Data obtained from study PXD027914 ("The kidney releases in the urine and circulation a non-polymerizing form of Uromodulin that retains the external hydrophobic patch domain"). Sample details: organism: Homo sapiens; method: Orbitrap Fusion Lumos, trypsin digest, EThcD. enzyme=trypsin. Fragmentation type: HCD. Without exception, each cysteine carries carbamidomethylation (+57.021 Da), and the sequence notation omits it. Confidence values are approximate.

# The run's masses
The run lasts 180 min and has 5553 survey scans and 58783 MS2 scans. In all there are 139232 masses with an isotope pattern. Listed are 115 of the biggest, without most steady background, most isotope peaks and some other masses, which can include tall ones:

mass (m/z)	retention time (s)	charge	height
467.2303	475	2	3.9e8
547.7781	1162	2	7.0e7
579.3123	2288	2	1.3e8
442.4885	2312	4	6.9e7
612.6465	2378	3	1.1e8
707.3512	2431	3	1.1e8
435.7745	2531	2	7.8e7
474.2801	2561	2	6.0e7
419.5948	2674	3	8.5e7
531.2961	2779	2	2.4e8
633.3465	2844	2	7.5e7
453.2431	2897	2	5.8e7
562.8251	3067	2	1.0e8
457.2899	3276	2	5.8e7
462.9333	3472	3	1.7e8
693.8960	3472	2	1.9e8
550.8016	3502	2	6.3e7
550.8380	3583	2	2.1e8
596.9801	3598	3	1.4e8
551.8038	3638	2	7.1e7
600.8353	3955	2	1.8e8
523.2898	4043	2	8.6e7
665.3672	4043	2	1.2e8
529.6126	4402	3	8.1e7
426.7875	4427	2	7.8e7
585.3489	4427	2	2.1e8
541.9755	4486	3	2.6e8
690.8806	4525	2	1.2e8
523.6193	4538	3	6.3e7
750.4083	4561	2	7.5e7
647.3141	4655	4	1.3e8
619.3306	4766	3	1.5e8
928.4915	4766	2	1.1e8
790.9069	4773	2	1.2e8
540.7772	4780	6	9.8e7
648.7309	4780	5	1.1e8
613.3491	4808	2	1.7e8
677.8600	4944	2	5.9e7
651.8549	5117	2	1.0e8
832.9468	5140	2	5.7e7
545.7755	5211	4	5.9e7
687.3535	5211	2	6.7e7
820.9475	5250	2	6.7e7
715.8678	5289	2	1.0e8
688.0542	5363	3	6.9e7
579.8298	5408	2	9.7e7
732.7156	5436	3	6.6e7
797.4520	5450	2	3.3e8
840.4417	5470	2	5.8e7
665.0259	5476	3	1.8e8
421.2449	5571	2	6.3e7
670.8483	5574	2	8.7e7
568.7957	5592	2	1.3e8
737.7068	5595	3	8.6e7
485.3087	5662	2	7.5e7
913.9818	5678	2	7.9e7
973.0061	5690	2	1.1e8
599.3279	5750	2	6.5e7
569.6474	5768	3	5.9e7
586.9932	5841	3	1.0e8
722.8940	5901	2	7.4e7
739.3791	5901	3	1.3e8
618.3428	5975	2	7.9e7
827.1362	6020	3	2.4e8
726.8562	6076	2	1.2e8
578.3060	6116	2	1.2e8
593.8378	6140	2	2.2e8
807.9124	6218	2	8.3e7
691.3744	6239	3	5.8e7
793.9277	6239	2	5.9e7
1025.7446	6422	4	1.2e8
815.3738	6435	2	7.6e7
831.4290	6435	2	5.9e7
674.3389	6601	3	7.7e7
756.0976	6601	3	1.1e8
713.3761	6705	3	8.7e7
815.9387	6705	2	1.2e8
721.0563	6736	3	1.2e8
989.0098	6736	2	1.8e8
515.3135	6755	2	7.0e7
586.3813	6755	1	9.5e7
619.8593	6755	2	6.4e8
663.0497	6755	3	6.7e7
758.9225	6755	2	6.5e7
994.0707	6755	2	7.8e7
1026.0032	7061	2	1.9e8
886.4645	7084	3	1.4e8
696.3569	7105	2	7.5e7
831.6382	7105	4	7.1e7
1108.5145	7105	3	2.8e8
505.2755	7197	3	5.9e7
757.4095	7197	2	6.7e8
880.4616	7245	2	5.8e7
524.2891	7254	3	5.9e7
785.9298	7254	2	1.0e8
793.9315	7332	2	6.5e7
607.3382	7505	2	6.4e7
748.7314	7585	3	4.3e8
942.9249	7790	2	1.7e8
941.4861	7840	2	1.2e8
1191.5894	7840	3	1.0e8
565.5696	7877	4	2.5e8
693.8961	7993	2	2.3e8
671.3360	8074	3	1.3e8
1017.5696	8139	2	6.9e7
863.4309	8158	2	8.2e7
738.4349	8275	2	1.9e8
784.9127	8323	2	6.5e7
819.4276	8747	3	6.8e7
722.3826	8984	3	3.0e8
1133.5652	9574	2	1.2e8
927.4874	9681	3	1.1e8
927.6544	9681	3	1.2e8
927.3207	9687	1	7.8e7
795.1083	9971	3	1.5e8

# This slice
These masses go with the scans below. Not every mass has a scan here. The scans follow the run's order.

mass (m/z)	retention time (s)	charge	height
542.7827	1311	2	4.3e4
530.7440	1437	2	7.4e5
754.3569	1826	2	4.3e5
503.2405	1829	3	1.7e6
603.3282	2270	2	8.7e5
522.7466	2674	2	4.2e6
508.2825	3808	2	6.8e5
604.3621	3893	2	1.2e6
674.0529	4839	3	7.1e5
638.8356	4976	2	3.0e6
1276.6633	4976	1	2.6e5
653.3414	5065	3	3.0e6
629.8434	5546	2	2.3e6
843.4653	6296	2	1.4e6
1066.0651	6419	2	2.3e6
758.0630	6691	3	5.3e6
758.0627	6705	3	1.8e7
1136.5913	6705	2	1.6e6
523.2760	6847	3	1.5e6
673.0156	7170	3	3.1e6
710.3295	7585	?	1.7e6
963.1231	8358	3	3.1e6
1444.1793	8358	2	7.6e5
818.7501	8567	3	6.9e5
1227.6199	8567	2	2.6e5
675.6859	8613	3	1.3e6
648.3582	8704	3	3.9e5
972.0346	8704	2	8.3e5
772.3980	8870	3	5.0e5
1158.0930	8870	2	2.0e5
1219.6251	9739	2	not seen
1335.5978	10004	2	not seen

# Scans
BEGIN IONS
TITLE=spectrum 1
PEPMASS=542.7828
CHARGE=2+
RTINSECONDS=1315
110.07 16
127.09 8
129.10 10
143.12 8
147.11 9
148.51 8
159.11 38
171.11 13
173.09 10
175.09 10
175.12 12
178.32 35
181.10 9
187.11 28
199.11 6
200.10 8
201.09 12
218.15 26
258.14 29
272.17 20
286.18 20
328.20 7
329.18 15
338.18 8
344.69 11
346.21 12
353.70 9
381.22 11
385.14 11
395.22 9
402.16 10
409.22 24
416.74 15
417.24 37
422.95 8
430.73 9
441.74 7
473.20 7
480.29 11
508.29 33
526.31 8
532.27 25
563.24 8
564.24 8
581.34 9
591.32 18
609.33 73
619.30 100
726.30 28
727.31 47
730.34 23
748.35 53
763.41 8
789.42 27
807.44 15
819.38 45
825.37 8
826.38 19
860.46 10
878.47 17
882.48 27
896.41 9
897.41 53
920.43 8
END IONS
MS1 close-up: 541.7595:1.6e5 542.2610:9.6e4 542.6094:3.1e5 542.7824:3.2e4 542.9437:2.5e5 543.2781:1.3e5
Hits:
  AMGAEVHITR (prob. 90%)
Fragment ions:
mz,ion
110.07,imm(H)
175.09,a2
175.12,y1
441.74,y8++
526.31,y4
807.44,y7-H2O
882.48,y8
Probable co-eluting peptide: SVAVYSDADR, 2+, precursor 541.76. Ions: b2 187.11, b3 258.14, y5 563.24, y6 726.30, y7 825.37, y8 896.41

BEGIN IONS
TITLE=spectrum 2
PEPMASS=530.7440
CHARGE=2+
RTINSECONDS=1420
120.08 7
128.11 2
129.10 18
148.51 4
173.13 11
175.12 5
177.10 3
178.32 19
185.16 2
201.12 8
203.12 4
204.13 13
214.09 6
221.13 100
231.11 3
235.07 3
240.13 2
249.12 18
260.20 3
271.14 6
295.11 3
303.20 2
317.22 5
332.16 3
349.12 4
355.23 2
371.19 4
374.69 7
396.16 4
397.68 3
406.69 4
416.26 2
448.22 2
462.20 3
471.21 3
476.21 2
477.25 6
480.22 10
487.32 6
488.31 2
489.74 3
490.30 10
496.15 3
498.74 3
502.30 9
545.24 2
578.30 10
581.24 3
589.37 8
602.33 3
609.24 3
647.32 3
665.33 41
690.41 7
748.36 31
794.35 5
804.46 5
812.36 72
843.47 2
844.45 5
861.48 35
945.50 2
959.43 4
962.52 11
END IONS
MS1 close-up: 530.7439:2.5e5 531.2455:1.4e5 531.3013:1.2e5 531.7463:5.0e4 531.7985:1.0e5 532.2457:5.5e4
Hits:
  TFM(ox)STCLKG (prob. 99%)
Fragment ions:
mz,ion
120.08,imm(F)
204.13,y2
221.13,a2
231.11,b2-H2O
235.07,internal-M(ox)S
249.12,b2
295.11,internal-FM(ox)
317.22,y3
332.16,b3-CH4SO
349.12,internal-STC
374.69,y7-CH4SO++
396.16,b3
397.68,y7-H2O++
406.69,y7++
448.22,y8-CH4SO++
462.20,internal-STCL
471.21,y8-H2O++
477.25,y4
480.22,y8++
496.15,internal-M(ox)STC
498.74,parent-CH4SO++
578.30,y5
647.32,y6-H2O
665.33,y6
748.36,y7-CH4SO
794.35,y7-H2O
812.36,y7
959.43,y8
Probable co-eluting peptide: VTGNTVTITR, 2+, precursor 531.30. Ions: y1 175.12, b2 201.12, y4 490.30, y5 589.37, y6 690.41, y7 804.46, y8 861.48, y9 962.52

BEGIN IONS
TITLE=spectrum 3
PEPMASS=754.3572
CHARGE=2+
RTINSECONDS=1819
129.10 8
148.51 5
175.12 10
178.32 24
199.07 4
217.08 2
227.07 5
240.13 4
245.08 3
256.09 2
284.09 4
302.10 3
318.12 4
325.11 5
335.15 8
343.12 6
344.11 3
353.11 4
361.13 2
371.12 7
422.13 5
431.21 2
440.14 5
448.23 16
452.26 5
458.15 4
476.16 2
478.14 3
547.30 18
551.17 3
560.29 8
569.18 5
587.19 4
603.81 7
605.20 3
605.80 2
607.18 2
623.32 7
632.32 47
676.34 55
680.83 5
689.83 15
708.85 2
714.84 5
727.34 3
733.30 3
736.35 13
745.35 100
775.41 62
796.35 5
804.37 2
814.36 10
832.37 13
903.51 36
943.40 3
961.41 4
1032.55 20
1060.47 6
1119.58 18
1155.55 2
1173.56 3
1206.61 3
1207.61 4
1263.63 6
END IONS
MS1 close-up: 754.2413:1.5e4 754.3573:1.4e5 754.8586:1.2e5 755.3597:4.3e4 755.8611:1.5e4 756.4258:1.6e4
Hits:
  EDGSSEKVEVLCR (prob. 99%)
Fragment ions:
mz,ion
175.12,y1
217.08,a2
227.07,b2-H2O
245.08,b2
284.09,b3-H2O
302.10,b3
318.12,y2-NH3
335.15,y2
361.13,internal-GSSE
371.12,b4-H2O
431.21,y3-NH3
448.23,y3
452.26,y7++
458.15,b5-H2O
476.16,b5
547.30,y4
560.29,y9++
587.19,b6-H2O
603.81,y10++
605.20,b6
623.32,y11-H2O++
632.32,y11++
676.34,y5
680.83,y12-H2O++
689.83,y12++
733.30,b7
745.35,parent-H2O++
775.41,y6
804.37,a8
814.36,b8-H2O
832.37,b8
903.51,y7
943.40,b9-H2O
961.41,b9
1032.55,y8
1060.47,b10
1119.58,y9
1155.55,b11-H2O
1173.56,b11
1206.61,y10
1207.61,y10 isotope
1263.63,y11

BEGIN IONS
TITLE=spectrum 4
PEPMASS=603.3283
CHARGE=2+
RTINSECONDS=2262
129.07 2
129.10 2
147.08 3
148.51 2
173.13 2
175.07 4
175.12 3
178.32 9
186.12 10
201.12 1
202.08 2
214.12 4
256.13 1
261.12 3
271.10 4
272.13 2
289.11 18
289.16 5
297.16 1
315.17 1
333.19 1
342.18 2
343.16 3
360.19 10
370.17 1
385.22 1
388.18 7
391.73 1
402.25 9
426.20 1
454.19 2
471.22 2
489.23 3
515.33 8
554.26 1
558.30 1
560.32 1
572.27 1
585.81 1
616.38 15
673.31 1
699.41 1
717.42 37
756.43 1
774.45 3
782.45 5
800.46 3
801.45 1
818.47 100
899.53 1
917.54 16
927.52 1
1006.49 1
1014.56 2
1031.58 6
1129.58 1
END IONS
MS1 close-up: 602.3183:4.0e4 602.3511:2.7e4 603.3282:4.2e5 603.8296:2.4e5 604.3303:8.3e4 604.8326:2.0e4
Hits:
  SSNVTTTIINR (prob. 99%)
Fragment ions:
mz,ion
147.08,a2
173.13,internal-VT-CO
175.07,b2
175.12,y1
186.12,internal-NV-CO
201.12,internal-VT
202.08,internal-SN
214.12,internal-NV
261.12,a3
271.10,b3-H2O
272.13,y2-NH3
289.11,b3
289.16,y2
297.16,internal-NVT-H2O
315.17,internal-NVT
360.19,a4
370.17,b4-H2O
385.22,y3-NH3
388.18,b4
402.25,y3
471.22,b5-H2O
489.23,b5
515.33,y4
572.27,b6-H2O
616.38,y5
673.31,b7-H2O
699.41,y6-H2O
717.42,y6
800.46,y7-H2O
801.45,y7-NH3
818.47,y7
899.53,y8-H2O
917.54,y8
1014.56,y9-NH3
1031.58,y9

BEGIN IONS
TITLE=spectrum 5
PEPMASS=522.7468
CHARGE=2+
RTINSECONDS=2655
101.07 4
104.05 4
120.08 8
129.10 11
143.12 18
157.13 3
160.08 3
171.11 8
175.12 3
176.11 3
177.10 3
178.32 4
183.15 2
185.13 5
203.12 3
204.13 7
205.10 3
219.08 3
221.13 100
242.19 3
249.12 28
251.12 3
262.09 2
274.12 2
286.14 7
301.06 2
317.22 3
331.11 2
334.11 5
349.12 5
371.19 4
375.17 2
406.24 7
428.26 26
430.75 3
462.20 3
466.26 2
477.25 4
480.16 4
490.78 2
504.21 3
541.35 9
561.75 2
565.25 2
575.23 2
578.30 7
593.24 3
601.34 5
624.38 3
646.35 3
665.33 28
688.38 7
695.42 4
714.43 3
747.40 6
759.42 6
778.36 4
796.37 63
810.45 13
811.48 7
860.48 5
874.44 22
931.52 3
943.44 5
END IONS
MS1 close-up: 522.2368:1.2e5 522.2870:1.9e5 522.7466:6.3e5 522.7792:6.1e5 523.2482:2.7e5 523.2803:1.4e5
Relative to scan 2, the neutral mass is about 15.99 Da lighter. Recurring here: that scan's b2, y2, y3, y4, y5 and y6. Moved by the same mass: scan 2's y7 to 796.37, y8 to 943.44.
Hits:
  TFMSTCLKG (prob. 99%)
Fragment ions:
mz,ion
104.05,imm(M)
120.08,imm(F)
204.13,y2
219.08,internal-MS
221.13,a2
242.19,internal-LK
249.12,b2
262.09,internal-TC
274.12,internal-CL
317.22,y3
331.11,internal-STC-H2O
349.12,internal-STC
375.17,internal-TCL
462.20,internal-STCL
477.25,y4
480.16,internal-MSTC
578.30,y5
665.33,y6
778.36,y7-H2O
796.37,y7
943.44,y8
Probable co-eluting peptide: AVDAM(ox)IPVGR, 2+, precursor 522.78. Ions: b2 171.11, y1 175.12, b3 286.14, y4 428.26, b5 504.21, y5 541.35, y6 688.38, y7 759.42, y8 874.44

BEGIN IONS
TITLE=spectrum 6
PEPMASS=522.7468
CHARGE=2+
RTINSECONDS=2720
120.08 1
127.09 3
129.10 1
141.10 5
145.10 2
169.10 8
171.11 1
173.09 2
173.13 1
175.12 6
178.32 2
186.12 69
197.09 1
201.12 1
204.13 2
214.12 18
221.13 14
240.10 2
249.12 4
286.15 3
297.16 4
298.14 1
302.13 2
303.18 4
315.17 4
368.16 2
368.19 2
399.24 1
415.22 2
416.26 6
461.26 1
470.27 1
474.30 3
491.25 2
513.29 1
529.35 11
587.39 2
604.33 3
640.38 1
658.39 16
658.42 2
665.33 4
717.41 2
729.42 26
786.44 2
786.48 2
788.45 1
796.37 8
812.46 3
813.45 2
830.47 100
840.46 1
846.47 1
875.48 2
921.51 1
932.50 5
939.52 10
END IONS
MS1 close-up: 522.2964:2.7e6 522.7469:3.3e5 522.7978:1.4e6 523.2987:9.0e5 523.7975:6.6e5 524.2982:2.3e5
The same precursor as scan 5. The peaks in common include scan 5's b2, y2, y6 and y7.
Hits:
  TFMSTCLKG (prob. 90%)
Fragment ions:
mz,ion
120.08,imm(F)
186.12,y2-H2O
204.13,y2
221.13,a2
249.12,b2
665.33,y6
796.37,y7
Probable co-eluting peptide: NVTAELIQR, 2+, precursor 522.30. Ions: y1 175.12, b2 214.12, y2 303.18, b3 315.17, y3 416.26, y4 529.35, y5 658.39, y6 729.42, y7 830.47

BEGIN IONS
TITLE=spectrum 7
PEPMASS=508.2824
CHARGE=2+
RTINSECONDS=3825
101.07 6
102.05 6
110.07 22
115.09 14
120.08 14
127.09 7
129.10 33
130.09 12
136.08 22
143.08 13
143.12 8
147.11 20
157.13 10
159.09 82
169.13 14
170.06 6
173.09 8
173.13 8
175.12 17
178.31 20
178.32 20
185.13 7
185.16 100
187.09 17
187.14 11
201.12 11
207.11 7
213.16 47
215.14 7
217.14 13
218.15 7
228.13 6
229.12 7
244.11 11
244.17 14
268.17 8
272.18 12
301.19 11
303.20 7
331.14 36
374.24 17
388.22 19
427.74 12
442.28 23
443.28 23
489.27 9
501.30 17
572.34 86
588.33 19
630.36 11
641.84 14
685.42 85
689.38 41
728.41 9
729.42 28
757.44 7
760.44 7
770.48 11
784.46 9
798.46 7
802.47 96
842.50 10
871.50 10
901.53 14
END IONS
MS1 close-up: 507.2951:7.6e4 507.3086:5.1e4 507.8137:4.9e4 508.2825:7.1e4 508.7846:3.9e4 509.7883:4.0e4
Hits:
  SGWIAISGPK (prob. 50%)
  SGWLAISGPK (prob. 50%)
These differ only by I and L, which have the same mass.
Fragment ions for the first candidate:
mz,ion
129.10,y1-H2O
130.09,y1-NH3
147.11,y1
159.09,imm(W)
244.17,y2
301.19,y3
331.14,b3
388.22,y4
427.74,y8-NH3++
501.30,y5
572.34,y6
685.42,y7
871.50,y8

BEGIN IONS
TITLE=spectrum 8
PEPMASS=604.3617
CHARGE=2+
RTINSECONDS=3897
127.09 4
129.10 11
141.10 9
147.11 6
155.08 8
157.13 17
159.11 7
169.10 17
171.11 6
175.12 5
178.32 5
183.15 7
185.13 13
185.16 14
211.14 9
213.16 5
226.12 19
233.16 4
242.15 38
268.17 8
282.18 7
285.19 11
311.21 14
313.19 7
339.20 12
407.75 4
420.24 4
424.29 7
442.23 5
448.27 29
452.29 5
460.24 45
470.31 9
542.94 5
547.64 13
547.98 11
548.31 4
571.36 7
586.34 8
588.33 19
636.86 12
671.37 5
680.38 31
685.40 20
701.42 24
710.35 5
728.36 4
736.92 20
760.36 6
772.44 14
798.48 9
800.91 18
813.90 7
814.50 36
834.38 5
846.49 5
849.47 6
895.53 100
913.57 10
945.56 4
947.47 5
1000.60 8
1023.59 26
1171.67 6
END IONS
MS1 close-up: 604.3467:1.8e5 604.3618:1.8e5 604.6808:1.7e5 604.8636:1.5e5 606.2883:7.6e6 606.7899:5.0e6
Hits:
  ALGAPLNTPVVR (prob. 99%)
Fragment ions:
mz,ion
157.13,a2
175.12,y1
185.13,b2
226.12,internal-GAP
242.15,b3
282.18,internal-APL
285.19,a4
313.19,b4
448.27,y8++
470.31,y4
571.36,y5
685.40,y6
798.48,y7
895.53,y8
1023.59,y10
Probable co-eluting peptide: LGPALSTGNSVILKPSEK, 3+, precursor 604.35. Ions: y1 147.11, b2 171.11, b3 268.17, b4 339.20, b5 452.29, y4 460.24, y5 588.33, y6 701.42, y7 814.50, y8 913.57, y9 1000.60, y11 1171.67

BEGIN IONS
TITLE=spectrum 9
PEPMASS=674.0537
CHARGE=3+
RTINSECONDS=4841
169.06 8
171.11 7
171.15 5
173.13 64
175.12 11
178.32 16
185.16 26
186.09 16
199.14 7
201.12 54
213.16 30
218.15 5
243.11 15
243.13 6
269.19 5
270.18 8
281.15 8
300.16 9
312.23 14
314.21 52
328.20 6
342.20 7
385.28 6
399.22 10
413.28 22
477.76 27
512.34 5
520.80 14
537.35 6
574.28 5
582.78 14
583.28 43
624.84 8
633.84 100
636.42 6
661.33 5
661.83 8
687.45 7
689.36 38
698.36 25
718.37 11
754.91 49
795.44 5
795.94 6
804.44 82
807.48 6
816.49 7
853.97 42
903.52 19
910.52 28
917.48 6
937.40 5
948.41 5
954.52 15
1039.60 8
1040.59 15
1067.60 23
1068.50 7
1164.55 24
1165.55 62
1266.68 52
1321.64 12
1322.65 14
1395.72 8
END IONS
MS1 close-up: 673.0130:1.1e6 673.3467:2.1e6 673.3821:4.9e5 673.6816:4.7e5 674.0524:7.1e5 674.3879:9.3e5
Hits:
  SILVVIEPEHSESLALKR (prob. 90%)
  SILVVLEPEHSESLALKR (prob. 10%)
These differ only by I and L, which have the same mass.
Fragment ions for the first candidate:
mz,ion
171.15,internal-VV-CO
173.13,a2
175.12,y1
185.16,internal-LV-CO
199.14,internal-VV
201.12,b2
213.16,internal-LV
243.13,internal-IE
312.23,internal-LVV
314.21,b3
342.20,internal-VIE
385.28,a4
413.28,b4
512.34,b5
520.80,y9++
624.84,y11-H2O++
633.84,y11++
687.45,y6
689.36,y12-H2O++
698.36,y12++
754.91,y13++
795.44,y14-H2O++
795.94,y14-H2O++ isotope
804.44,y14++
816.49,y7
853.97,y15++
903.52,y8
910.52,y16++
1040.59,y9
1266.68,y11
1395.72,y12

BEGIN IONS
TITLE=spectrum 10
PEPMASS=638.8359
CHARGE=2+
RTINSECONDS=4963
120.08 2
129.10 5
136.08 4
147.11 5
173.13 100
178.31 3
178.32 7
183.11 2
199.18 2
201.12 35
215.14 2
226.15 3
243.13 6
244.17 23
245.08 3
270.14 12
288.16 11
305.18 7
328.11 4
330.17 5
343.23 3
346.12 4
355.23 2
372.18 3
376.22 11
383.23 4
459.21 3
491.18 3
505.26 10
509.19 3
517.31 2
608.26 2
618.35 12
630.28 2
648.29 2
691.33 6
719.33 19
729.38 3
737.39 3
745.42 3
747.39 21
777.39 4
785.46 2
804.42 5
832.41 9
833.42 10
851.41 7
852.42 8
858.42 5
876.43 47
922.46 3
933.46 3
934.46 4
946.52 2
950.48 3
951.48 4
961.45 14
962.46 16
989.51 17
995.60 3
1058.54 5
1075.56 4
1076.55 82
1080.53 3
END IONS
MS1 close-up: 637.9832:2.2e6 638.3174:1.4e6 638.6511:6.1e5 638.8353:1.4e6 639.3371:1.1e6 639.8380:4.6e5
Hits:
  SISLEELEASAK (prob. 99%)
Fragment ions:
mz,ion
129.10,y1-H2O
147.11,y1
173.13,a2
183.11,b2-H2O
201.12,b2
215.14,internal-LE-CO
243.13,internal-LE
270.14,b3-H2O
288.16,b3
305.18,y3
330.17,internal-SLE
372.18,internal-LEE
376.22,y4
383.23,b4-H2O
459.21,internal-SLEE
505.26,y5
618.35,y6
729.38,y7-H2O
747.39,y7
858.42,y8-H2O
876.43,y8
989.51,y9
1058.54,y10-H2O
1076.55,y10

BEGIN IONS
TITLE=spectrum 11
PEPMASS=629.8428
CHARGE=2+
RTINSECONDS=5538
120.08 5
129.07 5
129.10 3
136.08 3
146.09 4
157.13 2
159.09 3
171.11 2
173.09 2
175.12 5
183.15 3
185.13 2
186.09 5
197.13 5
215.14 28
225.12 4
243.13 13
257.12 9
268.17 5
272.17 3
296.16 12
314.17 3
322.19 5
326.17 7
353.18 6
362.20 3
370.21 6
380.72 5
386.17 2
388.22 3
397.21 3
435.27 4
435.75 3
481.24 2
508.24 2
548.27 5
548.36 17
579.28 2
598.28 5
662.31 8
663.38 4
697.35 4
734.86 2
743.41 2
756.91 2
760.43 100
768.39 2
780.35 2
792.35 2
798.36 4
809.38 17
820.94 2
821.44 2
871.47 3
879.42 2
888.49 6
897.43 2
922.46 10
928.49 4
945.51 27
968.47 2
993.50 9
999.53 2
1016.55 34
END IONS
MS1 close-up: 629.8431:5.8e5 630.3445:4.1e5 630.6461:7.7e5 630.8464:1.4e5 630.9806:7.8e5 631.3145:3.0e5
Hits:
  ELAGQPDLLFR (prob. 99%)
Fragment ions:
mz,ion
120.08,imm(F)
129.07,internal-AG
157.13,internal-LA-CO
175.12,y1
185.13,internal-LA
186.09,internal-GQ
215.14,a2
225.12,b2-H2O
243.13,b2
257.12,internal-AGQ
296.16,b3-H2O
314.17,b3
322.19,y2
326.17,internal-PDL
353.18,b4-H2O
370.21,internal-LAGQ
380.72,y6++
435.27,y3
435.75,y7-H2O++
481.24,b5-H2O
548.36,y4
579.28,b6-NH3
663.38,y5
743.41,y6-NH3
760.43,y6
871.47,y7-NH3
888.49,y7
928.49,y8-NH3
945.51,y8
999.53,y9-NH3
1016.55,y9
Probable co-eluting peptide: EAPLDASNVAIFNGETNK, 3+, precursor 630.65. Ions: y3 362.20, y5 548.27, y6 662.31, b8 798.36, y7 809.38, b9 897.43, y8 922.46, b10 968.47, y9 993.50

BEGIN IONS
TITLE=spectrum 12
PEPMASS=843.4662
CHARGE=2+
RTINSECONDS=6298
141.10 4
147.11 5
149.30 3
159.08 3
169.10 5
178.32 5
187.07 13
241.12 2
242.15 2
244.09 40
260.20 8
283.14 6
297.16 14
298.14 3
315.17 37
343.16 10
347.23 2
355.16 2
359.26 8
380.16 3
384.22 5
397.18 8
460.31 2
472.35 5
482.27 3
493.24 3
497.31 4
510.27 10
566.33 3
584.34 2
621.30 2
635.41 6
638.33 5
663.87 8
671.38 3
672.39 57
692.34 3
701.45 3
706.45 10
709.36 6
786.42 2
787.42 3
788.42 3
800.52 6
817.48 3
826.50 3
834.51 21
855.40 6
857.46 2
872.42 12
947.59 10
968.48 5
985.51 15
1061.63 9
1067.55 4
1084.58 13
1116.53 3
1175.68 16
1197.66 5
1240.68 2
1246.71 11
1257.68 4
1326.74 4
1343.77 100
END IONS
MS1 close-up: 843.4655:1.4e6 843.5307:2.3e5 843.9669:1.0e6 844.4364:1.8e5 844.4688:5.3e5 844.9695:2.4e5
Hits:
  GEGVPANNIQAYIVLK (prob. 99%)
Fragment ions:
mz,ion
141.10,internal-PA-CO
147.11,y1
159.08,a2
169.10,internal-PA
187.07,b2
242.15,internal-IQ
244.09,b3
260.20,y2
283.14,internal-PAN
315.17,a4
343.16,b4
359.26,y3
397.18,internal-PANN
472.35,y4
493.24,b6-H2O
510.27,internal-PANNI
635.41,y5
638.33,internal-PANNIQ
663.87,y12-NH3++
672.39,y12++
706.45,y6
817.48,y7-NH3
834.51,y7
947.59,y8
1061.63,y9
1175.68,y10
1246.71,y11
1326.74,y12-NH3
1343.77,y12

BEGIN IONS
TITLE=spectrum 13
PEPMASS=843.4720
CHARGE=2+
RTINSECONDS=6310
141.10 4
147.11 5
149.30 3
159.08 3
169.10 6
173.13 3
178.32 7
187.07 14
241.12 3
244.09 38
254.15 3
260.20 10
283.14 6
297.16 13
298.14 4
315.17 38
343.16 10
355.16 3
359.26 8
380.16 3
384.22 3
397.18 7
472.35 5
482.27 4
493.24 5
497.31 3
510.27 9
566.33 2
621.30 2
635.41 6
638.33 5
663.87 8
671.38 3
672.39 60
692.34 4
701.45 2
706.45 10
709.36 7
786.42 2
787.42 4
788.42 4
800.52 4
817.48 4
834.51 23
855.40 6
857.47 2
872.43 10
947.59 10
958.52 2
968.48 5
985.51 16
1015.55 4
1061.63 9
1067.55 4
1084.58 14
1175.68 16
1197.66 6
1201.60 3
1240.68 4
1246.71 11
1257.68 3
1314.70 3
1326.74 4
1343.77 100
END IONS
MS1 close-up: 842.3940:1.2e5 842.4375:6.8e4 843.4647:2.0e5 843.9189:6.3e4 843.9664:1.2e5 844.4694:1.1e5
Same precursor as scan 12 and at about the same time. Shared peaks include scan 12's y6, y7, y8, y9, y10, y11, y12 and y12++.
Hits:
  GEGVPANNIQAYIVLK (prob. 90%)
Fragment ions:
mz,ion
141.10,internal-PA-CO
147.11,y1
159.08,a2
169.10,internal-PA
187.07,b2
244.09,b3
254.15,internal-GVP
260.20,y2
283.14,internal-PAN
315.17,a4
343.16,b4
359.26,y3
397.18,internal-PANN
472.35,y4
493.24,b6-H2O
510.27,internal-PANNI
635.41,y5
638.33,internal-PANNIQ
663.87,y12-NH3++
672.39,y12++
706.45,y6
817.48,y7-NH3
834.51,y7
947.59,y8
1061.63,y9
1175.68,y10
1246.71,y11
1326.74,y12-NH3
1343.77,y12

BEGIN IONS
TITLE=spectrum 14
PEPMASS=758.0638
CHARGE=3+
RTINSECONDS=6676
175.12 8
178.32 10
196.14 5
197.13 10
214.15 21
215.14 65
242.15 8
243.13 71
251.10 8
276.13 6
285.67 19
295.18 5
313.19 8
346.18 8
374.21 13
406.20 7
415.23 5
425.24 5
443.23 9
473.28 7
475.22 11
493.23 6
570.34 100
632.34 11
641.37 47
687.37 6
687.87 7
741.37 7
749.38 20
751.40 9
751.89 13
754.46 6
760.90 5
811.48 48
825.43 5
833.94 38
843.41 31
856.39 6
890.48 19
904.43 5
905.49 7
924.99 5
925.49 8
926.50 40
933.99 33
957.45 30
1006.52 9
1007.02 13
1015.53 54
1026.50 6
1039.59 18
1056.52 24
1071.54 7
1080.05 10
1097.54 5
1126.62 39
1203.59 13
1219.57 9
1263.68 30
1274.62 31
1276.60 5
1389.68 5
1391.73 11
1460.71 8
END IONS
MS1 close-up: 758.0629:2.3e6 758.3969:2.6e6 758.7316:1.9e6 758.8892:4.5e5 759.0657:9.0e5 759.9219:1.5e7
Hits:
  LEYSLFQQHSLDGLAPVAQR (prob. 99%)
Fragment ions:
mz,ion
175.12,y1
197.13,internal-PV
215.14,a2
242.15,internal-GLA
243.13,b2
251.10,internal-YS
276.13,internal-FQ
285.67,y5++
374.21,y3
406.20,b3
473.28,y4
475.22,b4-H2O
493.23,b4
570.34,y5
632.34,y12++
641.37,y6
687.37,y13-H2O++
687.87,y13-NH3++
751.40,y14-H2O++
751.89,y14-NH3++
754.46,y7
811.48,y8
825.43,y15-NH3++
833.94,y15++
843.41,b15-NH3++
890.48,y16++
924.99,y17-H2O++
925.49,y17-NH3++
926.50,y9
933.99,y17++
1006.52,y18-H2O++
1007.02,y18-NH3++
1015.53,y18++
1039.59,y10
1071.54,y19-NH3++
1080.05,y19++
1126.62,y11
1263.68,y12
1391.73,y13

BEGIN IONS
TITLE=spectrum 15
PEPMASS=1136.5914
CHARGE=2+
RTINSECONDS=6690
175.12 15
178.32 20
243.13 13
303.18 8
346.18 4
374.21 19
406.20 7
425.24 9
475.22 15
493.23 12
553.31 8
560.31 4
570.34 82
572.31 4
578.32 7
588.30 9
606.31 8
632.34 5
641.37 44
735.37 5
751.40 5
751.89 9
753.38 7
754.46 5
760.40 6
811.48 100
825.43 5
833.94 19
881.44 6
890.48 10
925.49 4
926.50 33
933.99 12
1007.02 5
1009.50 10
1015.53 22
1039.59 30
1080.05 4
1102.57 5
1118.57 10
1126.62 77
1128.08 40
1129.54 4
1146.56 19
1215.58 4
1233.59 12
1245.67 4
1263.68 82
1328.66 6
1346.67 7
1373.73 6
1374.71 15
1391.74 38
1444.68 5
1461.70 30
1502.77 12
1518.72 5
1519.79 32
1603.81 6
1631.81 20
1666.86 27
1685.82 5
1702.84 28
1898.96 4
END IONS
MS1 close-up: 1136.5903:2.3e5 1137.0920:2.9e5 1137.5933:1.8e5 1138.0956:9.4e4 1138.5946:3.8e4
Same neutral mass as scan 14, in a different charge state and at about the same time. The peaks in common include scan 14's y12, y12++, y13, y15++, y16++, y17++, y18++ and y19++.
Hits:
  LEYSLFQQHSLDGLAPVAQR (prob. 99%)
Fragment ions:
mz,ion
175.12,y1
243.13,b2
303.18,y2
374.21,y3
406.20,b3
475.22,b4-H2O
493.23,b4
553.31,y5-NH3
570.34,y5
578.32,a5
588.30,b5-H2O
606.31,b5
632.34,y12++
641.37,y6
735.37,b6-H2O
751.40,y14-H2O++
751.89,y14-NH3++
753.38,b6
754.46,y7
760.40,y14++
811.48,y8
825.43,y15-NH3++
833.94,y15++
881.44,b7
890.48,y16++
925.49,y17-NH3++
926.50,y9
933.99,y17++
1007.02,y18-NH3++
1009.50,b8
1015.53,y18++
1039.59,y10
1080.05,y19++
1118.57,a9
1126.62,y11
1128.08,parent-NH3++
1129.54,b9-NH3
1146.56,b9
1215.58,b10-H2O
1233.59,b10
1245.67,y12-H2O
1263.68,y12
1328.66,b11-H2O
1346.67,b11
1373.73,y13-H2O
1374.71,y13-NH3
1391.74,y13
1444.68,b12-NH3
1461.70,b12
1502.77,y14-NH3
1518.72,b13
1519.79,y14
1603.81,a14
1631.81,b14
1666.86,y15
1685.82,b15-NH3
1702.84,b15
1898.96,b17

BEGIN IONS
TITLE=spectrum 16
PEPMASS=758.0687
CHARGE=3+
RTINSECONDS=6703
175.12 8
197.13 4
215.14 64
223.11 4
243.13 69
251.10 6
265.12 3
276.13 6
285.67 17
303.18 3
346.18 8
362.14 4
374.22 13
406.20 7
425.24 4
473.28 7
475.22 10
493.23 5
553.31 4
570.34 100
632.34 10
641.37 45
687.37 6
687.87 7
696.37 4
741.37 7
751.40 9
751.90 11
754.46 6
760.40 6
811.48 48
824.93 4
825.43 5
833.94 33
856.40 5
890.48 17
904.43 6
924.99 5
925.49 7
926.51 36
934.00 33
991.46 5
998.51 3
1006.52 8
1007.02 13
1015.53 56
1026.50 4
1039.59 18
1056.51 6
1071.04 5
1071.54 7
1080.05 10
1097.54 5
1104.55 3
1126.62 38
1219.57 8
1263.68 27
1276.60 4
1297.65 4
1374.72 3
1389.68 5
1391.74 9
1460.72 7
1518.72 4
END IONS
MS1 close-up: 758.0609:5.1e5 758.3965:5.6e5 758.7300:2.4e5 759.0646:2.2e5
The same precursor as scan 14 and at about the same time. Recurring here: that scan's y12, y12++, y13, y15++, y16++, y17++, y18++ and y19++.
Hits:
  LEYSLFQQHSLDGLAPVAQR (prob. 90%)
Fragment ions:
mz,ion
175.12,y1
197.13,internal-PV
215.14,a2
223.11,internal-YS-CO
243.13,b2
251.10,internal-YS
276.13,internal-FQ
285.67,y5++
303.18,y2
374.22,y3
406.20,b3
473.28,y4
475.22,b4-H2O
493.23,b4
553.31,y5-NH3
570.34,y5
632.34,y12++
641.37,y6
687.37,y13-H2O++
687.87,y13-NH3++
696.37,y13++
751.40,y14-H2O++
751.90,y14-NH3++
754.46,y7
760.40,y14++
811.48,y8
824.93,y15-H2O++
825.43,y15-NH3++
833.94,y15++
890.48,y16++
924.99,y17-H2O++
925.49,y17-NH3++
926.51,y9
934.00,y17++
1006.52,y18-H2O++
1007.02,y18-NH3++
1015.53,y18++
1039.59,y10
1071.04,y19-H2O++
1071.54,y19-NH3++
1080.05,y19++
1126.62,y11
1263.68,y12
1374.72,y13-NH3
1391.74,y13
1518.72,b13

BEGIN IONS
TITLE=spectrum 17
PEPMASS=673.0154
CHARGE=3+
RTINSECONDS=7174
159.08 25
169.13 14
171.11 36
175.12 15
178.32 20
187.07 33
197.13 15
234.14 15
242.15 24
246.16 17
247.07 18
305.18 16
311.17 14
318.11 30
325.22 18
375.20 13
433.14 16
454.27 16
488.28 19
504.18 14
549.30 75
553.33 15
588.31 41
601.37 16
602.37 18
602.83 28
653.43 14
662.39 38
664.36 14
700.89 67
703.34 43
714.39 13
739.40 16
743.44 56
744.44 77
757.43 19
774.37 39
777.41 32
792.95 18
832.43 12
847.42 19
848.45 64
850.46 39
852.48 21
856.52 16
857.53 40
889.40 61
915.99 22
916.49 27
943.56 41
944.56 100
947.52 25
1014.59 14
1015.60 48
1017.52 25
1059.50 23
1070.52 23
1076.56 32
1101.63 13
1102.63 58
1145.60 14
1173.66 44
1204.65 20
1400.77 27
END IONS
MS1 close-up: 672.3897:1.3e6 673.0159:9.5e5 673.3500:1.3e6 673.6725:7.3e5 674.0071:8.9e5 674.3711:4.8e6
Hits:
  ADMDALPVKEVADLPFASK (prob. 99%)
Fragment ions:
mz,ion
159.08,a2
187.07,b2
234.14,y2
305.18,y3
318.11,b3
325.22,internal-PVK
433.14,b4
454.27,internal-PVKE
504.18,b5
549.30,y5
553.33,internal-PVKEV
602.83,y11++
662.39,y6
700.89,y13++
757.43,y14++
777.41,y7
792.95,y15++
848.45,y8
850.46,y16++
915.99,y17++
916.49,y17++ isotope
947.52,y9
1070.52,b10
1076.56,y10
1204.65,y11
1400.77,y13
Probable co-eluting peptide: GIASASLAAILEAR, 2+, precursor 671.89. Ions: b2 171.11, y1 175.12, b3 242.15, y2 246.16, y3 375.20, y4 488.28, y5 601.37, y7 743.44, y8 856.52, y9 943.56, y10 1014.59, y11 1101.63

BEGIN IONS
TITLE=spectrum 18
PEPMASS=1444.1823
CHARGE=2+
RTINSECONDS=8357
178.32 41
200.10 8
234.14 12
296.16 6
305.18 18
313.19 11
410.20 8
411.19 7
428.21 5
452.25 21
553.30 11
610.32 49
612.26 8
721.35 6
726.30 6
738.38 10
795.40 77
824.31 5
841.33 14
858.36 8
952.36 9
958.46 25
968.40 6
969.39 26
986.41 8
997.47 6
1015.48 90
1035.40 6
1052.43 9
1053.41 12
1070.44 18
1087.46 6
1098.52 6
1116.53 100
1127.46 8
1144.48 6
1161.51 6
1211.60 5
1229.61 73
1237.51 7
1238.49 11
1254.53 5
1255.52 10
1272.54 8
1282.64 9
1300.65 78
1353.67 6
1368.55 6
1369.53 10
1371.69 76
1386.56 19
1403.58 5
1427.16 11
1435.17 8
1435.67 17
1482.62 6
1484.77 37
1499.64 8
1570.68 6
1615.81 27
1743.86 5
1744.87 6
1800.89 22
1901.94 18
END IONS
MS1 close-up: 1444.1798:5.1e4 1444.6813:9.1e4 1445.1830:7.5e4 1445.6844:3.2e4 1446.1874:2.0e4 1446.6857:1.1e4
Hits:
  QAIDSDNNQTGQMLAALTGYGQGTFASK (prob. 99%)
Fragment ions:
mz,ion
200.10,b2
234.14,y2
296.16,b3-NH3
305.18,y3
313.19,b3
410.20,b4-H2O
411.19,b4-NH3
428.21,b4
452.25,y4
553.30,y5
610.32,y6
612.26,b6-H2O
721.35,y7-NH3
726.30,b7-H2O
738.38,y7
795.40,y8
841.33,b8-NH3
858.36,b8
958.46,y9
968.40,b9-H2O
969.39,b9-NH3
986.41,b9
997.47,y10-H2O
1015.48,y10
1070.44,b10-NH3
1087.46,b10
1098.52,y11-H2O
1116.53,y11
1127.46,b11-NH3
1144.48,b11
1211.60,y12-H2O
1229.61,y12
1254.53,b12-H2O
1255.52,b12-NH3
1272.54,b12
1282.64,y13-H2O
1300.65,y13
1353.67,y14-H2O
1371.69,y14
1386.56,b13-NH3
1403.58,b13
1435.17,parent-H2O++
1435.67,parent-NH3++
1484.77,y15
1499.64,b14-NH3
1570.68,b15-NH3
1615.81,y16
1743.86,y17
1744.87,y17 isotope
1800.89,y18
1901.94,y19

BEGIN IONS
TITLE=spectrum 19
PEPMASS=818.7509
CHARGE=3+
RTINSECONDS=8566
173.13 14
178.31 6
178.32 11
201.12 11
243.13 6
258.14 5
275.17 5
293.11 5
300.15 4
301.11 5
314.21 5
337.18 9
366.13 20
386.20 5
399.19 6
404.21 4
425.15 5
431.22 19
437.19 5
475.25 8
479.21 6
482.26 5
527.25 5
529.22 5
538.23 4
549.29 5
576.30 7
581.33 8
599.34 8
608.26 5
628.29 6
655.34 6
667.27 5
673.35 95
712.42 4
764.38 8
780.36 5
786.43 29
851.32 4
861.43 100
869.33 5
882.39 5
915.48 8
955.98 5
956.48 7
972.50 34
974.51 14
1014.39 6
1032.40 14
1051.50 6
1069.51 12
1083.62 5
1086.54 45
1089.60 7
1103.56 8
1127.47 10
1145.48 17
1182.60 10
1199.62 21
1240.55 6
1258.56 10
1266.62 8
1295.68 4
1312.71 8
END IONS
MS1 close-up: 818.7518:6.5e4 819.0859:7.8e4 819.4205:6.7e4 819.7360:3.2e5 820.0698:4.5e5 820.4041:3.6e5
Hits:
  SILEGVLLDTM(ox)YEIPSQSEVSK (prob. 90%)
Fragment ions:
mz,ion
173.13,a2
201.12,b2
300.15,internal-LEG
314.21,b3
431.22,y8++
482.26,b5-H2O
529.22,internal-PSQSE
549.29,y5
581.33,b6-H2O
599.34,b6
628.29,internal-PSQSEV
712.42,b7
764.38,y7
861.43,y8
974.51,y9
1103.56,y10
1266.62,y11
Probable co-eluting peptide: SDYLETCYLLLNGELPTAEQK, 3+, precursor 819.73. Ions: y2 275.17, b3 366.13, y3 404.21, y4 475.25, b4 479.21, y5 576.30, b5 608.26, y6 673.35, y7 786.43, b7 869.33, y8 915.48, y9 972.50, b8 1032.40, y10 1086.54, b9 1145.48, y11 1199.62, b10 1258.56, y12 1312.71

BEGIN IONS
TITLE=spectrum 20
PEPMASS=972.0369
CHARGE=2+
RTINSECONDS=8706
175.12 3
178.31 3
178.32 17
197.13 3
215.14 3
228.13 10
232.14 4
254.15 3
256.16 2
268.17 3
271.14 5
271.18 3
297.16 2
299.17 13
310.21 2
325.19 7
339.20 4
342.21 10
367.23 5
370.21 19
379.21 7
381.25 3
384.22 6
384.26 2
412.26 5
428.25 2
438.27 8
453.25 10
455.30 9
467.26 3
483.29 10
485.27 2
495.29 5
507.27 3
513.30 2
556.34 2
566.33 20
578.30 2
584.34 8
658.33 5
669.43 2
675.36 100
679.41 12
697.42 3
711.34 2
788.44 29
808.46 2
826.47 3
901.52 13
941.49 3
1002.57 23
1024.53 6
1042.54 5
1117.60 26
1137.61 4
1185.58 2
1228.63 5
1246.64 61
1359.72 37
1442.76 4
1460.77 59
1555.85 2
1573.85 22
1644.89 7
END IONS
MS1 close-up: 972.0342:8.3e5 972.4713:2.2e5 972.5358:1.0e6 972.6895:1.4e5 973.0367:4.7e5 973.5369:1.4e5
Hits:
  AGVAALTIEDTLLPAQFGR (prob. 99%)
Fragment ions:
mz,ion
175.12,y1
197.13,internal-LT-H2O
215.14,internal-LT
228.13,b3
232.14,y2
256.16,internal-AAL
271.18,a4
297.16,internal-PAQ
299.17,b4
342.21,a5
370.21,b5
379.21,y3
455.30,a6
483.29,b6
507.27,y4
556.34,a7
566.33,b7-H2O
578.30,y5
584.34,b7
658.33,y6-NH3
669.43,a8
675.36,y6
679.41,b8-H2O
697.42,b8
788.44,y7
808.46,b9-H2O
826.47,b9
901.52,y8
941.49,b10
1002.57,y9
1024.53,b11-H2O
1042.54,b11
1117.60,y10
1137.61,b12-H2O
1228.63,y11-H2O
1246.64,y11
1359.72,y12
1442.76,y13-H2O
1460.77,y13
1555.85,y14-H2O
1573.85,y14
1644.89,y15

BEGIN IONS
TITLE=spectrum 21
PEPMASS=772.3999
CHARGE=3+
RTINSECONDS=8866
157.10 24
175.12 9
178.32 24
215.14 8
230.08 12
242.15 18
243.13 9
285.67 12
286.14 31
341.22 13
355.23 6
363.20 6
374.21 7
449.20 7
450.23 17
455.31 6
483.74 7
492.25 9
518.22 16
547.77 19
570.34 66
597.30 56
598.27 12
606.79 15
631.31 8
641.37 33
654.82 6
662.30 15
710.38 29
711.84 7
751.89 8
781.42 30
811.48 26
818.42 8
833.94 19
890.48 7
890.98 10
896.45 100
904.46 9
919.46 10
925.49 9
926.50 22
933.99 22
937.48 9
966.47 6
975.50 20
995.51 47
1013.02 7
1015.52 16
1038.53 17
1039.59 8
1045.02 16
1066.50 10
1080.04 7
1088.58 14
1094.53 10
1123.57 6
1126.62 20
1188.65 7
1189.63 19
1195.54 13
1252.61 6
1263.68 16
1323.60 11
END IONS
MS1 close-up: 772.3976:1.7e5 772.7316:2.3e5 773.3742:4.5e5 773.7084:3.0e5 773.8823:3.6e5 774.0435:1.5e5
Compared with scan 16, the neutral mass is about 42.99 Da heavier. Recurring here: that scan's y10, y11, y12, y15++, y16++, y17++, y18++ and y19++. Shifted by that mass: that scan's b3 to 449.20.
Hits:
  (carb)-LEYSLFQQHSLDGLAPVAQR (prob. 85%)
Fragment ions:
mz,ion
157.10,b1
175.12,y1
242.15,internal-GLA
285.67,y5++
286.14,b2
374.21,y3
449.20,b3
518.22,b4-H2O
570.34,y5
631.31,b5-H2O
641.37,y6
751.89,y14-NH3++
811.48,y8
833.94,y15++
890.48,y16++
890.98,y16++ isotope
925.49,y17-NH3++
926.50,y9
933.99,y17++
1015.52,y18++
1039.59,y10
1080.04,y19++
1126.62,y11
1263.68,y12

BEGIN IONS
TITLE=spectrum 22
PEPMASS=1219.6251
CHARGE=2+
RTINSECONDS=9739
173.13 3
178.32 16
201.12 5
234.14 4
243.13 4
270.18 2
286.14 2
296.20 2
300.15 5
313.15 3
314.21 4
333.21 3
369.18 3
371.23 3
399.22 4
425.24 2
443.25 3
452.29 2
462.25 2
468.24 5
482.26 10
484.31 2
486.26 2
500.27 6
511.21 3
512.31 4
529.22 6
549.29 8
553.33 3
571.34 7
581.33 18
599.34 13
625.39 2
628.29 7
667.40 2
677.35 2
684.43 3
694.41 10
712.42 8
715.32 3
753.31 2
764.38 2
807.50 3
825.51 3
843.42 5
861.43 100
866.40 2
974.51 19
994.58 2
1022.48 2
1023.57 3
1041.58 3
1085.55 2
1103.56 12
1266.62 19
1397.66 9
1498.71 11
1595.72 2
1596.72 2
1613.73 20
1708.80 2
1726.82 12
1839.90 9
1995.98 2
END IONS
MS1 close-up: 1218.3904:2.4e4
Against scan 19, this peptide measures about 16.00 Da lighter. The peaks in common include scan 19's b6, b7, y5, y7, y8, y9, y10 and y11.
Hits:
  SILEGVLLDTMYEIPSQSEVSK (prob. 99%)
Fragment ions:
mz,ion
173.13,a2
201.12,b2
234.14,y2
243.13,internal-LE
270.18,internal-GVL
286.14,internal-EGV
296.20,b3-H2O
300.15,internal-LEG
313.15,internal-PSQ
314.21,b3
333.21,y3
399.22,internal-LEGV
425.24,b4-H2O
443.25,b4
462.25,y4
482.26,b5-H2O
500.27,b5
529.22,internal-PSQSE
549.29,y5
571.34,a6
581.33,b6-H2O
599.34,b6
628.29,internal-PSQSEV
677.35,y6
684.43,a7
694.41,b7-H2O
712.42,b7
764.38,y7
807.50,b8-H2O
825.51,b8
843.42,y8-H2O
861.43,y8
974.51,y9
1023.57,b10-H2O
1041.58,b10
1085.55,y10-H2O
1103.56,y10
1266.62,y11
1397.66,y12
1498.71,y13
1595.72,y14-H2O
1596.72,y14-NH3
1613.73,y14
1708.80,y15-H2O
1726.82,y15
1839.90,y16
1995.98,y18

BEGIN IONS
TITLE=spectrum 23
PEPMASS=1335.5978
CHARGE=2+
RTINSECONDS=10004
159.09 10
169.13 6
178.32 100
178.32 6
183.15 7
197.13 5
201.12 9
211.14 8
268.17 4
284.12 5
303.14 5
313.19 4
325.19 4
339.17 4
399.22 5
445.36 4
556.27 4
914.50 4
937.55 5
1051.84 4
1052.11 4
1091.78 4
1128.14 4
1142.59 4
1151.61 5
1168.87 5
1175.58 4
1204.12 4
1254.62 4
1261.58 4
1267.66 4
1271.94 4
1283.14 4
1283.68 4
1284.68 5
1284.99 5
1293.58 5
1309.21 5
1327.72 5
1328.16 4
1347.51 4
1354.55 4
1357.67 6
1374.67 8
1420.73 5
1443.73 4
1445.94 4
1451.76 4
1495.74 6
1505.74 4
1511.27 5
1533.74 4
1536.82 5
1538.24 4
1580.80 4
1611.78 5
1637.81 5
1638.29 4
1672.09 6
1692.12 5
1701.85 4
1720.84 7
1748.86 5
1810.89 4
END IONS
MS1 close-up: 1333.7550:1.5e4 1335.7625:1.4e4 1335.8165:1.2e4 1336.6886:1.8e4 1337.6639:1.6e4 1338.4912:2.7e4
Hits: no confident match

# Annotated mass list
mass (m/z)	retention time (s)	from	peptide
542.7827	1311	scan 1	AMGAEVHITR
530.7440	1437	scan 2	TFM(ox)STCLKG
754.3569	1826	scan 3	EDGSSEKVEVLCR
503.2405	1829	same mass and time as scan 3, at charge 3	EDGSSEKVEVLCR
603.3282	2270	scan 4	SSNVTTTIINR
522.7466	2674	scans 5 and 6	TFMSTCLKG
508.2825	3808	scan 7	SGWIAISGPK (I or L uncertain)
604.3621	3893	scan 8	ALGAPLNTPVVR
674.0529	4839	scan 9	SILVVIEPEHSESLALKR
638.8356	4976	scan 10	SISLEELEASAK
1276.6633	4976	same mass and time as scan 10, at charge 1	SISLEELEASAK
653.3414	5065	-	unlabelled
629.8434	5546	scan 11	ELAGQPDLLFR
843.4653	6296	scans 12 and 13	GEGVPANNIQAYIVLK
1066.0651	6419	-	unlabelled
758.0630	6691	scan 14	LEYSLFQQHSLDGLAPVAQR
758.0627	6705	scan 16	LEYSLFQQHSLDGLAPVAQR
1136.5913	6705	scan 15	LEYSLFQQHSLDGLAPVAQR
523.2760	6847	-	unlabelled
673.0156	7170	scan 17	ADMDALPVKEVADLPFASK
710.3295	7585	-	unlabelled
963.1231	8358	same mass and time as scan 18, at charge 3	QAIDSDNNQTGQMLAALTGYGQGTFASK
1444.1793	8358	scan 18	QAIDSDNNQTGQMLAALTGYGQGTFASK
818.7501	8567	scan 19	SILEGVLLDTM(ox)YEIPSQSEVSK
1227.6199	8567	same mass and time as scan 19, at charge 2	SILEGVLLDTM(ox)YEIPSQSEVSK
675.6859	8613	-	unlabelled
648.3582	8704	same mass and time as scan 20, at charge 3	AGVAALTIEDTLLPAQFGR
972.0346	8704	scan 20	AGVAALTIEDTLLPAQFGR
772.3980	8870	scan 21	(carb)-LEYSLFQQHSLDGLAPVAQR
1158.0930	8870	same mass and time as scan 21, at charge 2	(carb)-LEYSLFQQHSLDGLAPVAQR
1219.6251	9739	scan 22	SILEGVLLDTMYEIPSQSEVSK
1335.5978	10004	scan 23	unlabelled